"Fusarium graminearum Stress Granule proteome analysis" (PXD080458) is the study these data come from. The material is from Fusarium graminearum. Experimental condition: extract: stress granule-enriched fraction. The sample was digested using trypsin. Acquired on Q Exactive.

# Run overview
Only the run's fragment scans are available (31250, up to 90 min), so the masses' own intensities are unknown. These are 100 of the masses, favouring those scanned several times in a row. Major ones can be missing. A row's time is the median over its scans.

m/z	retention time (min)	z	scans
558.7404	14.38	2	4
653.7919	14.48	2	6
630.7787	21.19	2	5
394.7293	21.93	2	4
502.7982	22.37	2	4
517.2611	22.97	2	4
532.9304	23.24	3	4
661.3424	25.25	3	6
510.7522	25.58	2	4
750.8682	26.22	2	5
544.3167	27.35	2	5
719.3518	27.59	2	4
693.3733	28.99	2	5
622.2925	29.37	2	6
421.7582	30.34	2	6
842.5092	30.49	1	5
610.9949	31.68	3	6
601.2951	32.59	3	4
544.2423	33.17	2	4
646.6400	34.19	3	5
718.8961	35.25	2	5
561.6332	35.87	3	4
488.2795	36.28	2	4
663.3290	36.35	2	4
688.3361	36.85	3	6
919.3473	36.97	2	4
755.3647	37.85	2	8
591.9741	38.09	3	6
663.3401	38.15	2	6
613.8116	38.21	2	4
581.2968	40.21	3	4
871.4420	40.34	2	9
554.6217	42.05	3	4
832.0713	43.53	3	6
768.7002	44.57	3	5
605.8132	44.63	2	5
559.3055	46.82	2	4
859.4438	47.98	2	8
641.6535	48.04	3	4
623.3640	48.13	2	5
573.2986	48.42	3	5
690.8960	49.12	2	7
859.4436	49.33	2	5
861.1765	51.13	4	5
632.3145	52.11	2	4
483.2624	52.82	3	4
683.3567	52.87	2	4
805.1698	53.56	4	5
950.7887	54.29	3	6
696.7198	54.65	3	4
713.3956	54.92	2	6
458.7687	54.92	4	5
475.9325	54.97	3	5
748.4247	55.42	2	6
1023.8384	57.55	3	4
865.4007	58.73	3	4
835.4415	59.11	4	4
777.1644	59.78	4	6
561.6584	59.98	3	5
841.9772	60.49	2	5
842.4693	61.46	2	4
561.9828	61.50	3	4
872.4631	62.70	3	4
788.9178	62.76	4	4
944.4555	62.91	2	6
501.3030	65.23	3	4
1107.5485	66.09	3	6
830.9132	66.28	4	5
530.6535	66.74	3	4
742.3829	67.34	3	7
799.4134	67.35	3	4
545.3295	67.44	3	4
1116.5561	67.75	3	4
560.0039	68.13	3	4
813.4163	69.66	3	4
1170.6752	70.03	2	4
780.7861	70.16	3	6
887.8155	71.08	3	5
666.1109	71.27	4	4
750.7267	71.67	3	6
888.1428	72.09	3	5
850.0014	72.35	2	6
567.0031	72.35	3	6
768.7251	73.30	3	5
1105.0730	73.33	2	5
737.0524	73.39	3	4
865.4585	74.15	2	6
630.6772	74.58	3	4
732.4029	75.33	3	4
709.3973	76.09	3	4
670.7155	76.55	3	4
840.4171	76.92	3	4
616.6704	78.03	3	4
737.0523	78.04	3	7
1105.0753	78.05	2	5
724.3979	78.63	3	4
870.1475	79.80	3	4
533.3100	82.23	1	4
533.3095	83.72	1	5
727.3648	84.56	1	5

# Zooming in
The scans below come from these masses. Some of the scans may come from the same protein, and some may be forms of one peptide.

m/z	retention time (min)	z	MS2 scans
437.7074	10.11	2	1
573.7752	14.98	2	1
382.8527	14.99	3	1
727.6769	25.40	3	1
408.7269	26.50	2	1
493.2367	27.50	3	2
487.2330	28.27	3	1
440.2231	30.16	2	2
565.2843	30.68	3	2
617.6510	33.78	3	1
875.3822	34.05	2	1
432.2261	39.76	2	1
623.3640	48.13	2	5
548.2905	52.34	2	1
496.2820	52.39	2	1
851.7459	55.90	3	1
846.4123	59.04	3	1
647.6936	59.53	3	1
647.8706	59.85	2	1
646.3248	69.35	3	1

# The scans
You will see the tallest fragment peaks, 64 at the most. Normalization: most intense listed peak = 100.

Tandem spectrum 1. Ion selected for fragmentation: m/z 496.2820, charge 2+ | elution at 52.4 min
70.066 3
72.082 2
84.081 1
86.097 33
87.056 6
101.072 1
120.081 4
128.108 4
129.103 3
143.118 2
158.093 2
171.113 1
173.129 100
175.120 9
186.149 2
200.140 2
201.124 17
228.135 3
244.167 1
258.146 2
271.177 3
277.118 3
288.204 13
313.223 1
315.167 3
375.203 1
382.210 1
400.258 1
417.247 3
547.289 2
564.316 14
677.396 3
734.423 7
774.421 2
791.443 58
Peptide candidates:
- SLGGIFELR (high, 99%)
Source protein: NIPSNAP domain-containing protein (FUG_LOCUS392053, A0A2H3GL25, Gibberella zeae)
Peak annotations: 175.120 y_1 | 288.204 y_2 | 417.247 y_3 | 564.316 y_4 | 677.396 y_5 | 734.423 y_6 | 791.443 y_7 | 201.124 b_2 | 258.146 b_3 | 315.167 b_4 | 158.093 y_1-NH3 | 271.177 y_2-NH3 | 547.289 y_4-NH3 | 774.421 y_7-NH3 | 173.129 a_2 | 143.118 internal LG-CO | 171.113 internal LG | 228.135 internal LGG | 277.118 internal FE | 375.203 internal GGIF | 86.097 imm. L/I | 120.081 imm. F

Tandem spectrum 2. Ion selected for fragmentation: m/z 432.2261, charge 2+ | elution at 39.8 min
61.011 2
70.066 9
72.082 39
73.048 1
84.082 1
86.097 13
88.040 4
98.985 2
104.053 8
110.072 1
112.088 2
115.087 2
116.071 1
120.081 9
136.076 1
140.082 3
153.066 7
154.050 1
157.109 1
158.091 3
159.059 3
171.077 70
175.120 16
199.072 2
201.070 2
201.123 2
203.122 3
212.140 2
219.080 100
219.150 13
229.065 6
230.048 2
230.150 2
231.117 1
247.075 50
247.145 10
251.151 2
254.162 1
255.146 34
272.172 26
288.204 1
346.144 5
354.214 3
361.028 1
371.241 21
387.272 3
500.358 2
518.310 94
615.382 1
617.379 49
Peptide candidates:
- DMVFVPR (high, 99%)
Source protein: Fatty acid desaturase domain-containing protein (FUG_LOCUS18648, A0A2H3GP66, Gibberella zeae)
Peak annotations: 175.120 y_1 | 272.172 y_2 | 371.241 y_3 | 518.310 y_4 | 617.379 y_5 | 247.075 b_2 | 346.144 b_3 | 157.109 y_1-H2O | 158.091 y_1-NH3 | 254.162 y_2-H2O | 255.146 y_2-NH3 | 354.214 y_3-NH3 | 229.065 b_2-H2O | 88.040 a_1 | 219.080 a_2 | 203.122 internal MV-CO | 219.150 internal VF-CO | 231.117 internal MV | 247.145 internal VF | 70.066 imm. P | 72.082 imm. V | 104.053 imm. M | 112.088 imm. R-NH3 | 120.081 imm. F

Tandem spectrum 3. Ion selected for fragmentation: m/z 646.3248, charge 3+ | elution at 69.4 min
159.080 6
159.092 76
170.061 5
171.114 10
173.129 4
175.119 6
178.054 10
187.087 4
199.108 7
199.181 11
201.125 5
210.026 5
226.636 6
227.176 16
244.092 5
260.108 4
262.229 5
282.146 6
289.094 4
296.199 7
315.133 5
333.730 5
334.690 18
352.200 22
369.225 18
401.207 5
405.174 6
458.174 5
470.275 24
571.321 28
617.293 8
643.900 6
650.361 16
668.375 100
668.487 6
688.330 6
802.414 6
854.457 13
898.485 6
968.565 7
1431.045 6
Peptide candidates:
- ISLMQEFSFWPTTPPR (fairly high, 90%)
Source protein: NIPSNAP domain-containing protein (FUG_LOCUS392053, A0A2H3GL25, Gibberella zeae)
Peak annotations: 175.119 y_1 | 369.225 y_3 | 470.275 y_4 | 571.321 y_5 | 668.375 y_6 | 334.690 y_6++ | 854.457 y_7 | 201.125 b_2 | 352.200 y_3-NH3 | 226.636 y_4-H2O++ | 650.361 y_6-H2O | 296.199 b_3-H2O | 173.129 a_2 | 171.114 internal PT-CO | 199.108 internal PT | 260.108 internal MQ | 159.092 imm. W

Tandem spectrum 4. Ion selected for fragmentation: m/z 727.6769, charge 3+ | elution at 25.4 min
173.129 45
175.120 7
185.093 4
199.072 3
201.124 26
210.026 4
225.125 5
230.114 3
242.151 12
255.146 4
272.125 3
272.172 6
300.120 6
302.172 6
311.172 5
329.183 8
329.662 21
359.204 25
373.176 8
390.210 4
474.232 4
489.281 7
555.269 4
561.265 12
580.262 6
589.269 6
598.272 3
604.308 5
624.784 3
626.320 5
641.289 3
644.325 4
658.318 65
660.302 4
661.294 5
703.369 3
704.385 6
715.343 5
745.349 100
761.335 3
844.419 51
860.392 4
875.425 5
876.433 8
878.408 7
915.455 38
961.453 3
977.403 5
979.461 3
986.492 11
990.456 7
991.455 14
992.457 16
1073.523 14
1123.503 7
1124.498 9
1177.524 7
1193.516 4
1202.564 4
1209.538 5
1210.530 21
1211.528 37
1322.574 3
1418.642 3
Peptide candidates:
- TVTSTTATDTESAAVSPSDSPR (high, 99%)
Source protein: Fatty acid desaturase domain-containing protein (FUG_LOCUS18648, A0A2H3GP66, Gibberella zeae)
Peak annotations: 175.120 y_1 | 272.172 y_2 | 359.204 y_3 | 474.232 y_4 | 561.265 y_5 | 658.318 y_6 | 329.662 y_6++ | 745.349 y_7 | 373.176 y_7++ | 844.419 y_8 | 915.455 y_9 | 986.492 y_10 | 1073.523 y_11 | 1202.564 y_12 | 1418.642 y_14 | 201.124 b_2 | 302.172 b_3 | 878.408 b_9 | 979.461 b_10 | 255.146 y_2-NH3 | 641.289 y_6-NH3 | 644.325 b_7-H2O | 961.453 b_10-H2O | 1177.524 b_12-H2O | 173.129 a_2 | 185.093 internal SP | 230.114 internal SAA | 242.151 internal AAV | 272.125 internal SPS | 300.120 internal PSD | 329.183 internal SAAV

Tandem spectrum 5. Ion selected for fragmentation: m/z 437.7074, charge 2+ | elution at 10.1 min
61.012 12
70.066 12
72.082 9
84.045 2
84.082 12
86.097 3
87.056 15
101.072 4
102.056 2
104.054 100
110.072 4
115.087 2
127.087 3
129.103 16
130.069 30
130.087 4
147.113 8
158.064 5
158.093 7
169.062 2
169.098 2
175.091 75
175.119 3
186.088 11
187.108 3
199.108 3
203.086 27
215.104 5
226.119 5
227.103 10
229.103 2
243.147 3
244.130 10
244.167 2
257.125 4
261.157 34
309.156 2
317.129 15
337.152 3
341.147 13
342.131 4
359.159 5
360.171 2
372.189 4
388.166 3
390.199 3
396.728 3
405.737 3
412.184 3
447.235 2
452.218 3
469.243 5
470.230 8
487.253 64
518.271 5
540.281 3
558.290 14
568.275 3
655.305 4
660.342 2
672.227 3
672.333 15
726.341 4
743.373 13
Peptide candidates:
- MANAPENK (high, 99%)
Source protein: NIPSNAP domain-containing protein (FUG_LOCUS392053, A0A2H3GL25, Gibberella zeae)
Peak annotations: 147.113 y_1 | 261.157 y_2 | 390.199 y_3 | 487.253 y_4 | 244.130 y_4++ | 558.290 y_5 | 672.333 y_6 | 743.373 y_7 | 372.189 y_7++ | 203.086 b_2 | 317.129 b_3 | 388.166 b_4 | 129.103 y_1-H2O | 130.087 y_1-NH3 | 243.147 y_2-H2O | 469.243 y_4-H2O | 470.230 y_4-NH3 | 540.281 y_5-H2O | 655.305 y_6-NH3 | 726.341 y_7-NH3 | 175.091 a_2 | 360.171 a_4 | 158.093 internal AN-CO | 169.098 internal AP | 186.088 internal AN | 199.108 internal PE-CO | 227.103 internal PE | 257.125 internal ANA | 341.147 internal PEN | 412.184 internal NAPE | 70.066 imm. P | 84.045 imm. E-H2O | 84.082 imm. K-NH3 | 87.056 imm. N | 102.056 imm. E | 104.054 imm. M

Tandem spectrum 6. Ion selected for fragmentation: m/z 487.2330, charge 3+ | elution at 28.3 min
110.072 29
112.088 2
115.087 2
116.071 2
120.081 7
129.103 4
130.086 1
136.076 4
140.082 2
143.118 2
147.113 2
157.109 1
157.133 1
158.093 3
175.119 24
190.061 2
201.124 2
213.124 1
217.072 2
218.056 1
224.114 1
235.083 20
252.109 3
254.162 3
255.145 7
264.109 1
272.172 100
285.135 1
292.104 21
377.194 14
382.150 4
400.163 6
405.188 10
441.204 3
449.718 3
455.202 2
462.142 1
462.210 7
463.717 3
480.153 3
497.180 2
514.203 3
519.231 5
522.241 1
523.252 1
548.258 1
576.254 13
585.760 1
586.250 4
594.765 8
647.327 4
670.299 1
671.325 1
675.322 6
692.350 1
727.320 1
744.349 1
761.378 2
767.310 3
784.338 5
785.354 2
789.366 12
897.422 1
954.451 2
Peptide candidates: none found

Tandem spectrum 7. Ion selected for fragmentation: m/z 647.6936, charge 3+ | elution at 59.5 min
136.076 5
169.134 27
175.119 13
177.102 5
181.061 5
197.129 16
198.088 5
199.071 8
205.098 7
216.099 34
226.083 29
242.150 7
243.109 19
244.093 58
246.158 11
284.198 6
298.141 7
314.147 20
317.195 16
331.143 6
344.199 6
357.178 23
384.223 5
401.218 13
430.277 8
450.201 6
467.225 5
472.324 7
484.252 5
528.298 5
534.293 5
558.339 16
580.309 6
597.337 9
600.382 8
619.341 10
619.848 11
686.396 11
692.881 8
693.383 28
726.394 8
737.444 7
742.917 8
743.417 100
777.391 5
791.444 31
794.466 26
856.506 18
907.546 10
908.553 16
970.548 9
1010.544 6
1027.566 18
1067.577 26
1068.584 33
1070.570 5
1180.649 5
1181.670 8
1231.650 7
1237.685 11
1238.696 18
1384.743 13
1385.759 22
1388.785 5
Peptide candidates:
- NQALGLIGFGNIGQQIAAR (high, 99%)
Source protein: Uncharacterized protein (MDCFG202_LOCUS214305, A0A4U9EJD4, Gibberella zeae)
Peak annotations: 175.119 y_1 | 246.158 y_2 | 317.195 y_3 | 430.277 y_4 | 558.339 y_5 | 686.396 y_6 | 743.417 y_7 | 856.506 y_8 | 970.548 y_9 | 1027.566 y_10 | 1231.650 y_12 | 243.109 b_2 | 314.147 b_3 | 484.252 b_5 | 597.337 b_6 | 726.394 y_7-NH3 | 1010.544 y_10-NH3 | 226.083 b_2-NH3 | 467.225 b_5-NH3 | 580.309 b_6-NH3 | 1067.577 b_11-H2O | 1180.649 b_12-H2O | 1237.685 b_13-H2O | 177.102 internal GF-CO | 205.098 internal GF | 242.150 internal QI | 284.198 internal LGL | 384.223 internal QIAA | 1068.584 b_11-H2O 13C

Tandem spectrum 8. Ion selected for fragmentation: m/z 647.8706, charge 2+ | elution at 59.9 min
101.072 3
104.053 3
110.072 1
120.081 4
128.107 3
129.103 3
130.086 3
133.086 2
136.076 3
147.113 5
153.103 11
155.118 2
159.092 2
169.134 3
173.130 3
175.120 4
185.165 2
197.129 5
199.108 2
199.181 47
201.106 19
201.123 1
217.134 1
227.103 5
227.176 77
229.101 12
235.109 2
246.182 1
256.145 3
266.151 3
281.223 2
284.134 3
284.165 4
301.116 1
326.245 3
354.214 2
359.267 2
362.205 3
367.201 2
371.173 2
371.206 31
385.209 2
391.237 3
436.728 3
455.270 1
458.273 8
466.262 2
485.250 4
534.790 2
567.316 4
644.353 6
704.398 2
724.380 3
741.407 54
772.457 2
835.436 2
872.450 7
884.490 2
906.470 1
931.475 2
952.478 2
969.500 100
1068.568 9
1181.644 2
Peptide candidates:
- ILVPMPWSPVR (high, 99%)
Source protein: NIPSNAP domain-containing protein (FUG_LOCUS392053, A0A2H3GL25, Gibberella zeae)
Peak annotations: 175.120 y_1 | 458.273 y_4 | 644.353 y_5 | 741.407 y_6 | 371.206 y_6++ | 872.450 y_7 | 436.728 y_7++ | 969.500 y_8 | 485.250 y_8++ | 1068.568 y_9 | 534.790 y_9++ | 1181.644 y_10 | 227.176 b_2 | 326.245 b_3 | 354.214 y_3-NH3 | 724.380 y_6-NH3 | 362.205 y_6-H2O++ | 952.478 y_8-NH3 | 199.181 a_2 | 169.134 internal VP-CO | 197.129 internal VP | 201.106 internal PM-CO | 229.101 internal PM | 371.173 internal PWS | 104.053 imm. M | 159.092 imm. W

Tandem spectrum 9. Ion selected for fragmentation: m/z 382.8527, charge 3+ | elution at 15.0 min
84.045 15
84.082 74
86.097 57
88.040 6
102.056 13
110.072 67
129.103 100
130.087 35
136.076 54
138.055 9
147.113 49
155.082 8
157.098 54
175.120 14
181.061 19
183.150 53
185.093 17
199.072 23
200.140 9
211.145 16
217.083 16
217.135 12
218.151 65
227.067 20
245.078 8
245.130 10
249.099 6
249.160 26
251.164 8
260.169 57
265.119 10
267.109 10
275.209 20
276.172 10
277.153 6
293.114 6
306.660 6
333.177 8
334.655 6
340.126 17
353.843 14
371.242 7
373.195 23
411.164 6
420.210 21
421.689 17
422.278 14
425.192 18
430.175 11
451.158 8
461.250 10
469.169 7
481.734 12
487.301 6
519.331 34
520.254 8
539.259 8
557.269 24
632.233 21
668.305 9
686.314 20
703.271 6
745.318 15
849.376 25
Peptide candidates:
- SPLYEHSDAK (high, 99%)
Source protein: Fatty acid desaturase domain-containing protein (FUG_LOCUS18648, A0A2H3GP66, Gibberella zeae)
Peak annotations: 147.113 y_1 | 218.151 y_2 | 333.177 y_3 | 420.210 y_4 | 557.269 y_5 | 686.314 y_6 | 849.376 y_7 | 425.192 y_7++ | 481.734 y_8++ | 353.843 y_9+++ | 185.093 b_2 | 129.103 y_1-H2O | 130.087 y_1-NH3 | 200.140 y_2-H2O | 539.259 y_5-H2O | 668.305 y_6-H2O | 334.655 y_6-H2O++ | 157.098 a_2 | 183.150 internal PL-CO | 211.145 internal PL | 249.099 internal EH-H2O | 265.119 internal YE-CO | 267.109 internal EH | 293.114 internal YE | 340.126 internal HSD | 411.164 internal HSDA | 430.175 internal YEH | 469.169 internal EHSD | 84.045 imm. E-H2O | 84.082 imm. K-NH3 | 86.097 imm. L/I | 88.040 imm. D | 102.056 imm. E | 110.072 imm. H | 136.076 imm. Y

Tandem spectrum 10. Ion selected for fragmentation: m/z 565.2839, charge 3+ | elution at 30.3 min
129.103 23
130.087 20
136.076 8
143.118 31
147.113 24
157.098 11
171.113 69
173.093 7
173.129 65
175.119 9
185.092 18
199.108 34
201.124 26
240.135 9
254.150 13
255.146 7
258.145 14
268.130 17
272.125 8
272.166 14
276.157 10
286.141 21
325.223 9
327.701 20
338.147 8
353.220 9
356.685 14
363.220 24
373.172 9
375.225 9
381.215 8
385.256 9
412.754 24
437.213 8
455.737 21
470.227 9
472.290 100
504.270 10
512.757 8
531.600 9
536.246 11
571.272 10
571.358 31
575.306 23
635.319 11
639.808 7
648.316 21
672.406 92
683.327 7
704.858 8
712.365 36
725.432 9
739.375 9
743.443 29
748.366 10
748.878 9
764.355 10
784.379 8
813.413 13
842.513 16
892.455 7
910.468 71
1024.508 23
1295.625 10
Peptide candidates:
- TPSIGDVNPTHAEVEK (high, 99%)
Source protein: NIPSNAP domain-containing protein (FUG_LOCUS392053, A0A2H3GL25, Gibberella zeae)
Peak annotations: 147.113 y_1 | 276.157 y_2 | 375.225 y_3 | 504.270 y_4 | 575.306 y_5 | 712.365 y_6 | 356.685 y_6++ | 813.413 y_7 | 910.468 y_8 | 455.737 y_8++ | 1024.508 y_9 | 512.757 y_9++ | 1295.625 y_12 | 648.316 y_12++ | 704.858 y_13++ | 531.600 y_15+++ | 199.108 b_2 | 286.141 b_3 | 571.272 b_6 | 784.379 b_8 | 129.103 y_1-H2O | 130.087 y_1-NH3 | 892.455 y_8-H2O | 639.808 y_12-NH3++ | 739.375 y_14-H2O++ | 268.130 b_3-H2O | 381.215 b_4-H2O | 171.113 a_2 | 258.145 a_3 | 157.098 internal PS-CO | 173.129 internal SI-CO | 185.092 internal PS | 201.124 internal SI | 272.125 internal GDV | 338.147 internal HAE | 373.172 internal SIGD | 437.213 internal HAEV | 470.227 internal PSIGD | 536.246 internal PTHAE | 635.319 internal PTHAEV

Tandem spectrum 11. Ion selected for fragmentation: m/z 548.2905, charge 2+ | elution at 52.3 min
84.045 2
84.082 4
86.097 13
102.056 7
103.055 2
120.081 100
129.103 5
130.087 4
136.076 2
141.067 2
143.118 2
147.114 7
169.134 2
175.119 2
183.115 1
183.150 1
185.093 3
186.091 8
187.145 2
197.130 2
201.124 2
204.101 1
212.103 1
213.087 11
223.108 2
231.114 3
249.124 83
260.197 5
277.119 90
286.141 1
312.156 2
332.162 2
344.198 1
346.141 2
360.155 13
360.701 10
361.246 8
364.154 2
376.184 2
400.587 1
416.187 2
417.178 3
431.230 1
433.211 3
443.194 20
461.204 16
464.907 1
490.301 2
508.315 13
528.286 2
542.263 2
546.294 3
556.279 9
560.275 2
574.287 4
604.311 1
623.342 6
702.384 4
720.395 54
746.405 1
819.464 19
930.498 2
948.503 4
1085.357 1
Peptide candidates:
- FEVPDFTIK (high, 99%)
Source protein: Fatty acid desaturase domain-containing protein (FUG_LOCUS18648, A0A2H3GP66, Gibberella zeae)
Peak annotations: 147.114 y_1 | 260.197 y_2 | 361.246 y_3 | 508.315 y_4 | 623.342 y_5 | 720.395 y_6 | 360.701 y_6++ | 819.464 y_7 | 948.503 y_8 | 277.119 b_2 | 376.184 b_3 | 129.103 y_1-H2O | 130.087 y_1-NH3 | 490.301 y_4-H2O | 702.384 y_6-H2O | 930.498 y_8-H2O | 249.124 a_2 | 169.134 internal VP-CO | 185.093 internal PD-CO | 197.130 internal VP | 213.087 internal PD | 312.156 internal VPD | 346.141 internal DFT-H2O | 360.155 internal PDF | 364.154 internal DFT | 461.204 internal PDFT | 574.287 internal PDFTI | 84.045 imm. E-H2O | 84.082 imm. K-NH3 | 86.097 imm. L/I | 102.056 imm. E | 120.081 imm. F

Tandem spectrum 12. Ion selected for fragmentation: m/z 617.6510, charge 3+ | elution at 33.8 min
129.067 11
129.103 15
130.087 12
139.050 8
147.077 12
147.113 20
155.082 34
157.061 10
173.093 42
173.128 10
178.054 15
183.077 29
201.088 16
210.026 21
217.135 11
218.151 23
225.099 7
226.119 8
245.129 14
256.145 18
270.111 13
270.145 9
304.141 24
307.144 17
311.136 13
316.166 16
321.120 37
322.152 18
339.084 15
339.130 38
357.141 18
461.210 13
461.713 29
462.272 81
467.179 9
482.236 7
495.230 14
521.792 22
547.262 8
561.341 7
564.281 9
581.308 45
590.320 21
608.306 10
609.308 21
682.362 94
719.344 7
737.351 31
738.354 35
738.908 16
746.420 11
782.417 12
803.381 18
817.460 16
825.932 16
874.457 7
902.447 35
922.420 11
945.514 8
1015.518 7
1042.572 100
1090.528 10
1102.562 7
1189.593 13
Peptide candidates:
- EASSLPSHPQAANVPFAK (high, 99%)
Source protein: NIPSNAP domain-containing protein (FUG_LOCUS392053, A0A2H3GL25, Gibberella zeae)
Peak annotations: 147.113 y_1 | 218.151 y_2 | 462.272 y_4 | 561.341 y_5 | 746.420 y_7 | 817.460 y_8 | 945.514 y_9 | 1042.572 y_10 | 521.792 y_10++ | 590.320 y_11++ | 682.362 y_13++ | 738.908 y_14++ | 782.417 y_15++ | 825.932 y_16++ | 201.088 b_2 | 129.103 y_1-H2O | 130.087 y_1-NH3 | 183.077 b_2-H2O | 270.111 b_3-H2O | 357.141 b_4-H2O | 173.093 a_2 | 217.135 internal PF-CO | 225.099 internal SH | 226.119 internal PQ | 245.129 internal PF | 304.141 internal PSH-H2O | 316.166 internal PFA | 322.152 internal PSH | 482.236 internal PQAAN | 547.262 internal PSHPQ | 581.308 internal PQAANV

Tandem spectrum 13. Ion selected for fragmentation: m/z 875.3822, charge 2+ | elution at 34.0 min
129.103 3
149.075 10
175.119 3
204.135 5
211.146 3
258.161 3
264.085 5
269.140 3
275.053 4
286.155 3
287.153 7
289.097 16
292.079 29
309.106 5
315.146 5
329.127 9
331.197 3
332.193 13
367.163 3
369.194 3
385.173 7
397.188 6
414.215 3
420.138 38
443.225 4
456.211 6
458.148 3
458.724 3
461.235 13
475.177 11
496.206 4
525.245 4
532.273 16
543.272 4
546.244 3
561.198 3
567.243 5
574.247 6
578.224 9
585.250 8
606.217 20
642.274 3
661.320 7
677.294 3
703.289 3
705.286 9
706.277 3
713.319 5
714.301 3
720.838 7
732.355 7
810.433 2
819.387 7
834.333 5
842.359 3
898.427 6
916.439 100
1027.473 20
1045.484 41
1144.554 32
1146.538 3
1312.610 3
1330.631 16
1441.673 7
Peptide candidates:
- MC(cam)QWVEPSAEAEGAGK (high, 99%)
Source protein: Fatty acid desaturase domain-containing protein (FUG_LOCUS18648, A0A2H3GP66, Gibberella zeae)
Peak annotations: 204.135 y_2 | 332.193 y_4 | 461.235 y_5 | 532.273 y_6 | 661.320 y_7 | 732.355 y_8 | 819.387 y_9 | 916.439 y_10 | 458.724 y_10++ | 1045.484 y_11 | 1144.554 y_12 | 1330.631 y_13 | 292.079 b_2 | 420.138 b_3 | 606.217 b_4 | 705.286 b_5 | 834.333 b_6 | 129.103 y_1-H2O | 443.225 y_5-H2O | 898.427 y_10-H2O | 1027.473 y_11-H2O | 1312.610 y_13-H2O | 1441.673 y_14-NH3 | 720.838 y_14-H2O++ | 264.085 a_2 | 578.224 a_4 | 677.294 a_5 | 258.161 internal WV-CO | 286.155 internal WV | 287.153 internal QW-CO | 289.097 internal C(cam)Q | 315.146 internal QW | 385.173 internal EPSA | 414.215 internal QWV | 456.211 internal PSAEA | 475.177 internal C(cam)QW | 574.247 internal C(cam)QWV | 585.250 internal PSAEAE

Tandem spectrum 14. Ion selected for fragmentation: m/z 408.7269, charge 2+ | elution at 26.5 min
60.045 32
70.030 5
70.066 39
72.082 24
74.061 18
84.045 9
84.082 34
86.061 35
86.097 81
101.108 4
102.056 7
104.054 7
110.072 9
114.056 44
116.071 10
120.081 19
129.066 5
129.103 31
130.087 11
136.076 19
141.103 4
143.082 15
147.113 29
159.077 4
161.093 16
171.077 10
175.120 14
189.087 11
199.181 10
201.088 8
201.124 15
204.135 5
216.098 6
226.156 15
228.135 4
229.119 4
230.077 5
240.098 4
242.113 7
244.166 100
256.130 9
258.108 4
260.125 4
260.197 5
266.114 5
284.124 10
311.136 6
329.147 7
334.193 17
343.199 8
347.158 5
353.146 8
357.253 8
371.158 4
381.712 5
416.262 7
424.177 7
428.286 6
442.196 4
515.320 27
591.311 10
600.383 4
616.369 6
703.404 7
Peptide candidates:
- (ac)-ASTSALPK (high, 99%)
Source protein: Fatty acid desaturase domain-containing protein (FUG_LOCUS18648, A0A2H3GP66, Gibberella zeae)
Peak annotations: 147.113 y_1 | 244.166 y_2 | 357.253 y_3 | 428.286 y_4 | 515.320 y_5 | 616.369 y_6 | 703.404 y_7 | 114.056 b_1 | 201.088 b_2 | 129.103 y_1-H2O | 130.087 y_1-NH3 | 226.156 y_2-H2O | 343.199 y_7-H2O++ | 284.124 b_3-H2O | 371.158 b_4-H2O | 442.196 b_5-H2O | 86.061 a_1 | 159.077 internal SA | 161.093 internal ST-CO | 171.077 internal ST-H2O | 189.087 internal ST | 242.113 internal TSA-H2O | 260.125 internal TSA | 347.158 internal STSA | 60.045 imm. S | 70.066 imm. P | 74.061 imm. T | 84.082 imm. K-NH3 | 86.097 imm. L/I | 101.108 imm. K

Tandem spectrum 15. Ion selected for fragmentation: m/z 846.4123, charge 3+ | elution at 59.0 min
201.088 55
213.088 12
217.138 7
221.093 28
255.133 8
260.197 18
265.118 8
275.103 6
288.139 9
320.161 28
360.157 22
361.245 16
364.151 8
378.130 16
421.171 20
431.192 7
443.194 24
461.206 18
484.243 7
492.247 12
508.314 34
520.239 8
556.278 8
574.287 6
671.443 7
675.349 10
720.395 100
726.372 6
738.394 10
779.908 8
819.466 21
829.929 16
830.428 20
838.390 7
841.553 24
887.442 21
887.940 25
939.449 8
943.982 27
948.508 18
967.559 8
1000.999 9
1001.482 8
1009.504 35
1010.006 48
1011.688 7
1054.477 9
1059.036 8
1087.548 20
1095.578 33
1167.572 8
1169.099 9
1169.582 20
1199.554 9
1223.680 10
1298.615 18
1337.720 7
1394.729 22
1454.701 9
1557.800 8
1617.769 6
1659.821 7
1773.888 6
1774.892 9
Against scan 11, this peptide measures about 1441.65 Da heavier. Shared peaks include that scan's y_2, y_3, y_4, y_6, y_7 and y_8.
Peptide candidates:
- AEYGVMLDTYGNKFEVPDFTIK (high, 99%)
Source protein: Fatty acid desaturase domain-containing protein (FUG_LOCUS18648, A0A2H3GP66, Gibberella zeae)
Peak annotations: 260.197 y_2 | 361.245 y_3 | 508.314 y_4 | 720.395 y_6 | 819.466 y_7 | 948.508 y_8 | 1095.578 y_9 | 1223.680 y_10 | 1337.720 y_11 | 1394.729 y_12 | 1557.800 y_13 | 829.929 y_14++ | 1773.888 y_15 | 887.442 y_15++ | 943.982 y_16++ | 1009.504 y_17++ | 1059.036 y_18++ | 1087.548 y_19++ | 201.088 b_2 | 364.151 b_3 | 421.171 b_4 | 520.239 b_5 | 1000.999 y_17-NH3++ | 492.247 a_5 | 213.088 internal PD | 221.093 internal YG | 265.118 internal TY | 288.139 internal GVM | 320.161 internal YGV | 360.157 internal MLD | 461.206 internal MLDT | 574.287 internal PDFTI | 830.428 y_14++ 13C | 887.940 y_15++ 13C | 1010.006 y_17++ 13C | 1774.892 y_15 13C

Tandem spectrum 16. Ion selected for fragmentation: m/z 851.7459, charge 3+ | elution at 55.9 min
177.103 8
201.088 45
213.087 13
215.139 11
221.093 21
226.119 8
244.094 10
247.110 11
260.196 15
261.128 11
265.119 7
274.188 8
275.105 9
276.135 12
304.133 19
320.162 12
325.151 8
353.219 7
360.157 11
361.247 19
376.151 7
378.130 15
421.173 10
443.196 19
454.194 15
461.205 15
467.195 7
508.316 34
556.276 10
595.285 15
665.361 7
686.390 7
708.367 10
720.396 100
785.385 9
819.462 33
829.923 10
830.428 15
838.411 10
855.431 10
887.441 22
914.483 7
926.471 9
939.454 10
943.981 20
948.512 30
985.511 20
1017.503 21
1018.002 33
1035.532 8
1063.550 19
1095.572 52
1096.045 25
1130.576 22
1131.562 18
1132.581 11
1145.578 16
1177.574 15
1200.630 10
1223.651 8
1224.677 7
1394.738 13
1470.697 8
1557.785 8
Relative to scan 15, the neutral mass is about 16.00 Da heavier. Shared peaks include scan 15's y_7, y_8, y_9, y_12, y_13, y_14++, y_15++ and y_16++. Moved by the same mass, divided by the ion's charge: that scan's y_17++ to 1017.503.
Peptide candidates:
- AEYGVM(ox)LDTYGNKFEVPDFTIK (high, 99%)
Source protein: Fatty acid desaturase domain-containing protein (FUG_LOCUS18648, A0A2H3GP66, Gibberella zeae)
Peak annotations: 260.196 y_2 | 361.247 y_3 | 508.316 y_4 | 720.396 y_6 | 819.462 y_7 | 948.512 y_8 | 1095.572 y_9 | 1394.738 y_12 | 1557.785 y_13 | 829.923 y_14++ | 887.441 y_15++ | 943.981 y_16++ | 1017.503 y_17++ | 201.088 b_2 | 421.173 b_4 | 213.087 internal PD | 215.139 internal TI | 221.093 internal YG | 247.110 internal VM(ox) | 261.128 internal M(ox)L | 265.119 internal TY | 304.133 internal GVM(ox) | 320.162 internal YGV | 360.157 internal PDF | 461.205 internal PDFT | 467.195 internal YGVM(ox) | 830.428 y_14++ 13C | 1018.002 y_17++ 13C

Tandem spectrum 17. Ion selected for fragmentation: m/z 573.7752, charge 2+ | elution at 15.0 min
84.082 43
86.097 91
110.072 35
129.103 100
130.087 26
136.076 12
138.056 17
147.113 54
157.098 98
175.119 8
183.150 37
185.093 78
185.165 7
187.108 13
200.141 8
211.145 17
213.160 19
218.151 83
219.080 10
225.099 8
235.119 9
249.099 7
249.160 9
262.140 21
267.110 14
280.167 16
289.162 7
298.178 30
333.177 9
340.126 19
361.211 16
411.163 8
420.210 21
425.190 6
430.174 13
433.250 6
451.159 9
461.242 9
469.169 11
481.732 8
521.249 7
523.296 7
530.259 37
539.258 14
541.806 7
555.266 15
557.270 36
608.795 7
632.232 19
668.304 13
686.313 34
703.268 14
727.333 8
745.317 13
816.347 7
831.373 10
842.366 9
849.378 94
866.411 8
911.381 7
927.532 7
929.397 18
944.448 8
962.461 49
Same neutral mass as scan 9, in a different charge state and at about the same time. The peaks in common include scan 9's y_2, y_3, y_4, y_5, y_6, y_7, y_7++ and y_8++.
Peptide candidates:
- SPLYEHSDAK (high, 99%)
Source protein: Fatty acid desaturase domain-containing protein (FUG_LOCUS18648, A0A2H3GP66, Gibberella zeae)
Peak annotations: 147.113 y_1 | 218.151 y_2 | 333.177 y_3 | 420.210 y_4 | 557.270 y_5 | 686.313 y_6 | 849.378 y_7 | 425.190 y_7++ | 962.461 y_8 | 481.732 y_8++ | 530.259 y_9++ | 185.093 b_2 | 298.178 b_3 | 461.242 b_4 | 929.397 b_8 | 129.103 y_1-H2O | 130.087 y_1-NH3 | 200.141 y_2-H2O | 539.258 y_5-H2O | 668.304 y_6-H2O | 831.373 y_7-H2O | 944.448 y_8-H2O | 280.167 b_3-H2O | 157.098 a_2 | 183.150 internal PL-CO | 211.145 internal PL | 225.099 internal HS | 249.099 internal EH-H2O | 267.110 internal EH | 340.126 internal HSD | 411.163 internal HSDA | 430.174 internal YEH | 469.169 internal EHSD | 84.082 imm. K-NH3 | 86.097 imm. L/I | 110.072 imm. H | 136.076 imm. Y

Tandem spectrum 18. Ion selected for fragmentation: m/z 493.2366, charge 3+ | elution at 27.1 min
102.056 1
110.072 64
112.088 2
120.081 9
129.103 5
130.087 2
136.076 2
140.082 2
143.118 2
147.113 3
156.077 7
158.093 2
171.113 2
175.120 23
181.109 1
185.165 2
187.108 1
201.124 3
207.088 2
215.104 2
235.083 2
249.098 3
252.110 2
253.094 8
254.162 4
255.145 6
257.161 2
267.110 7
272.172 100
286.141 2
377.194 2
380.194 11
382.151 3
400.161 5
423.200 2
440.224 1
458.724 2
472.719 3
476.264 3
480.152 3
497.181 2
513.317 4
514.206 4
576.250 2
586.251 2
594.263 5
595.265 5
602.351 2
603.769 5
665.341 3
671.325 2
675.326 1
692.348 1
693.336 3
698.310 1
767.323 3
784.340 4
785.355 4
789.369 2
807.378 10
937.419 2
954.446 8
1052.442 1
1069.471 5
Peptide candidates:
- HN(deam)GLGGGVNHFDPR (fairly high, 95%)
Source protein: Fatty acid desaturase domain-containing protein (FUG_LOCUS18648, A0A2H3GP66, Gibberella zeae)
Peak annotations: 175.120 y_1 | 272.172 y_2 | 671.325 y_5 | 253.094 b_2 | 423.200 b_4 | 594.263 b_7 | 693.336 b_8 | 807.378 b_9 | 472.719 b_10++ | 603.769 b_12++ | 158.093 y_1-NH3 | 254.162 y_2-H2O | 255.145 y_2-NH3 | 235.083 b_2-H2O | 576.250 b_7-H2O | 675.326 b_8-H2O | 789.369 b_9-H2O | 665.341 a_8 | 143.118 internal GL-CO | 171.113 internal GL | 252.110 internal NH | 286.141 internal N(deam)GL | 400.161 internal HFD | 514.206 internal NHFD | 110.072 imm. H | 112.088 imm. R-NH3 | 120.081 imm. F

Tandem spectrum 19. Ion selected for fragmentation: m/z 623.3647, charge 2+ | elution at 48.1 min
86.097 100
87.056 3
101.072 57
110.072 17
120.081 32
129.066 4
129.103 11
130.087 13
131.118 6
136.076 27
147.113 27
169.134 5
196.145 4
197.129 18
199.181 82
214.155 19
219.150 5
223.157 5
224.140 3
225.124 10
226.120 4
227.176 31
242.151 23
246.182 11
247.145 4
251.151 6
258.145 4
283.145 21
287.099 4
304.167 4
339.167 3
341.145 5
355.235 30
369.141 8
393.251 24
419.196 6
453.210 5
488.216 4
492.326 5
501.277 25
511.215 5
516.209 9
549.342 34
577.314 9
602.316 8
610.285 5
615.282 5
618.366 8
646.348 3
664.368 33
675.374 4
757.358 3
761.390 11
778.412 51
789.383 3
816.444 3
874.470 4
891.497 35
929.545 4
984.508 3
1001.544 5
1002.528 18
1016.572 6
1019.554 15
Peptide candidates: no reliable match

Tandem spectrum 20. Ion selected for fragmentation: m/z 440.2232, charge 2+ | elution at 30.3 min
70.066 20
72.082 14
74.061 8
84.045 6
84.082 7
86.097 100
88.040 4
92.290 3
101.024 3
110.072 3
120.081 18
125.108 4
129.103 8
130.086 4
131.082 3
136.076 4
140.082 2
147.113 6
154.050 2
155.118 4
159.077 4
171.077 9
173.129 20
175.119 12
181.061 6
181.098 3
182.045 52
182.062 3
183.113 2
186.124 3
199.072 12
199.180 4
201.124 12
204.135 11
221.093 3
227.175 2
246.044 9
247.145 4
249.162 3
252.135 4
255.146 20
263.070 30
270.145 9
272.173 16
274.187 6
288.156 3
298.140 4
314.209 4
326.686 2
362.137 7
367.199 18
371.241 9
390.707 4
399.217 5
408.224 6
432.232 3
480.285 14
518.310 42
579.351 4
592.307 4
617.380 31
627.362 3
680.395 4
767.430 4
Relative to scan 2, this peptide measures about 15.99 Da heavier. Shared peaks include scan 2's y_1, y_2, y_3, y_4 and y_5. Shifted by that mass: that scan's b_2 to 263.070, b_3 to 362.137.
Peptide candidates:
- DM(ox)VFVPR (high, 99%)
Source protein: Fatty acid desaturase domain-containing protein (FUG_LOCUS18648, A0A2H3GP66, Gibberella zeae)
Peak annotations: 175.119 y_1 | 272.173 y_2 | 371.241 y_3 | 518.310 y_4 | 617.380 y_5 | 263.070 b_2 | 362.137 b_3 | 255.146 y_2-NH3 | 199.072 b_2-CH4SO | 298.140 b_3-CH4SO | 88.040 a_1 | 408.224 prec-CH4SO++ | 70.066 imm. P | 72.082 imm. V | 120.081 imm. F
Apparently also in the isolation window: LSTVLYGK (2+, m/z 440.76): 147.113 y_1 | 201.124 b_2 | 204.135 y_2 | 367.199 y_3 | 480.285 y_4 | 579.351 y_5 | 680.395 y_6 | 767.430 y_7

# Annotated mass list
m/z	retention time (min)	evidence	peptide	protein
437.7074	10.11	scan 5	MANAPENK	NIPSNAP domain-containing protein (A0A2H3GL25)
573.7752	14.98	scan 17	SPLYEHSDAK	Fatty acid desaturase domain-containing protein (A0A2H3GP66)
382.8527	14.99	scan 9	SPLYEHSDAK	Fatty acid desaturase domain-containing protein (A0A2H3GP66)
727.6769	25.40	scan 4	TVTSTTATDTESAAVSPSDSPR	Fatty acid desaturase domain-containing protein (A0A2H3GP66)
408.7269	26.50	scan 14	(ac)-ASTSALPK	Fatty acid desaturase domain-containing protein (A0A2H3GP66)
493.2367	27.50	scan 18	HN(deam)GLGGGVNHFDPR	Fatty acid desaturase domain-containing protein (A0A2H3GP66)
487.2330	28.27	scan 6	unassigned	-
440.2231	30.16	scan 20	DM(ox)VFVPR	Fatty acid desaturase domain-containing protein (A0A2H3GP66)
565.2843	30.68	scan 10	TPSIGDVNPTHAEVEK	NIPSNAP domain-containing protein (A0A2H3GL25)
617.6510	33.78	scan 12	EASSLPSHPQAANVPFAK	NIPSNAP domain-containing protein (A0A2H3GL25)
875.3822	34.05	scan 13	MC(cam)QWVEPSAEAEGAGK	Fatty acid desaturase domain-containing protein (A0A2H3GP66)
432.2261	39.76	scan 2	DMVFVPR	Fatty acid desaturase domain-containing protein (A0A2H3GP66)
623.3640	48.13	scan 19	unassigned	-
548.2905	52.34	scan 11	FEVPDFTIK	Fatty acid desaturase domain-containing protein (A0A2H3GP66)
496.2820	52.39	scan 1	SLGGIFELR	NIPSNAP domain-containing protein (A0A2H3GL25)
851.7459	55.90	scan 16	AEYGVM(ox)LDTYGNKFEVPDFTIK	Fatty acid desaturase domain-containing protein (A0A2H3GP66)
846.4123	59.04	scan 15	AEYGVMLDTYGNKFEVPDFTIK	Fatty acid desaturase domain-containing protein (A0A2H3GP66)
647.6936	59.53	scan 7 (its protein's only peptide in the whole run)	NQALGLIGFGNIGQQIAAR	Uncharacterized protein (A0A4U9EJD4) (rests on one peptide)
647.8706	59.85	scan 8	ILVPMPWSPVR	NIPSNAP domain-containing protein (A0A2H3GL25)
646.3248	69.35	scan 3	ISLMQEFSFWPTTPPR	NIPSNAP domain-containing protein (A0A2H3GL25)

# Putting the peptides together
- Scans 1, 3, 5, 8, 10 and 12: 6 peptides of NIPSNAP domain-containing protein (FUG_LOCUS392053, A0A2H3GL25, Gibberella zeae). These scans cover residues 31-46, 66-83, 169-176, 234-258 and 344-354 of its 354 residues.
- Scans 2, 4, 9, 11, 13, 14, 15, 16, 17, 18 and 20: 8 peptides of Fatty acid desaturase domain-containing protein (FUG_LOCUS18648, A0A2H3GP66, Gibberella zeae). These scans cover residues 2-9, 17-38, 59-80, 203-209, 274-297 and 440-455 of its 475 residues.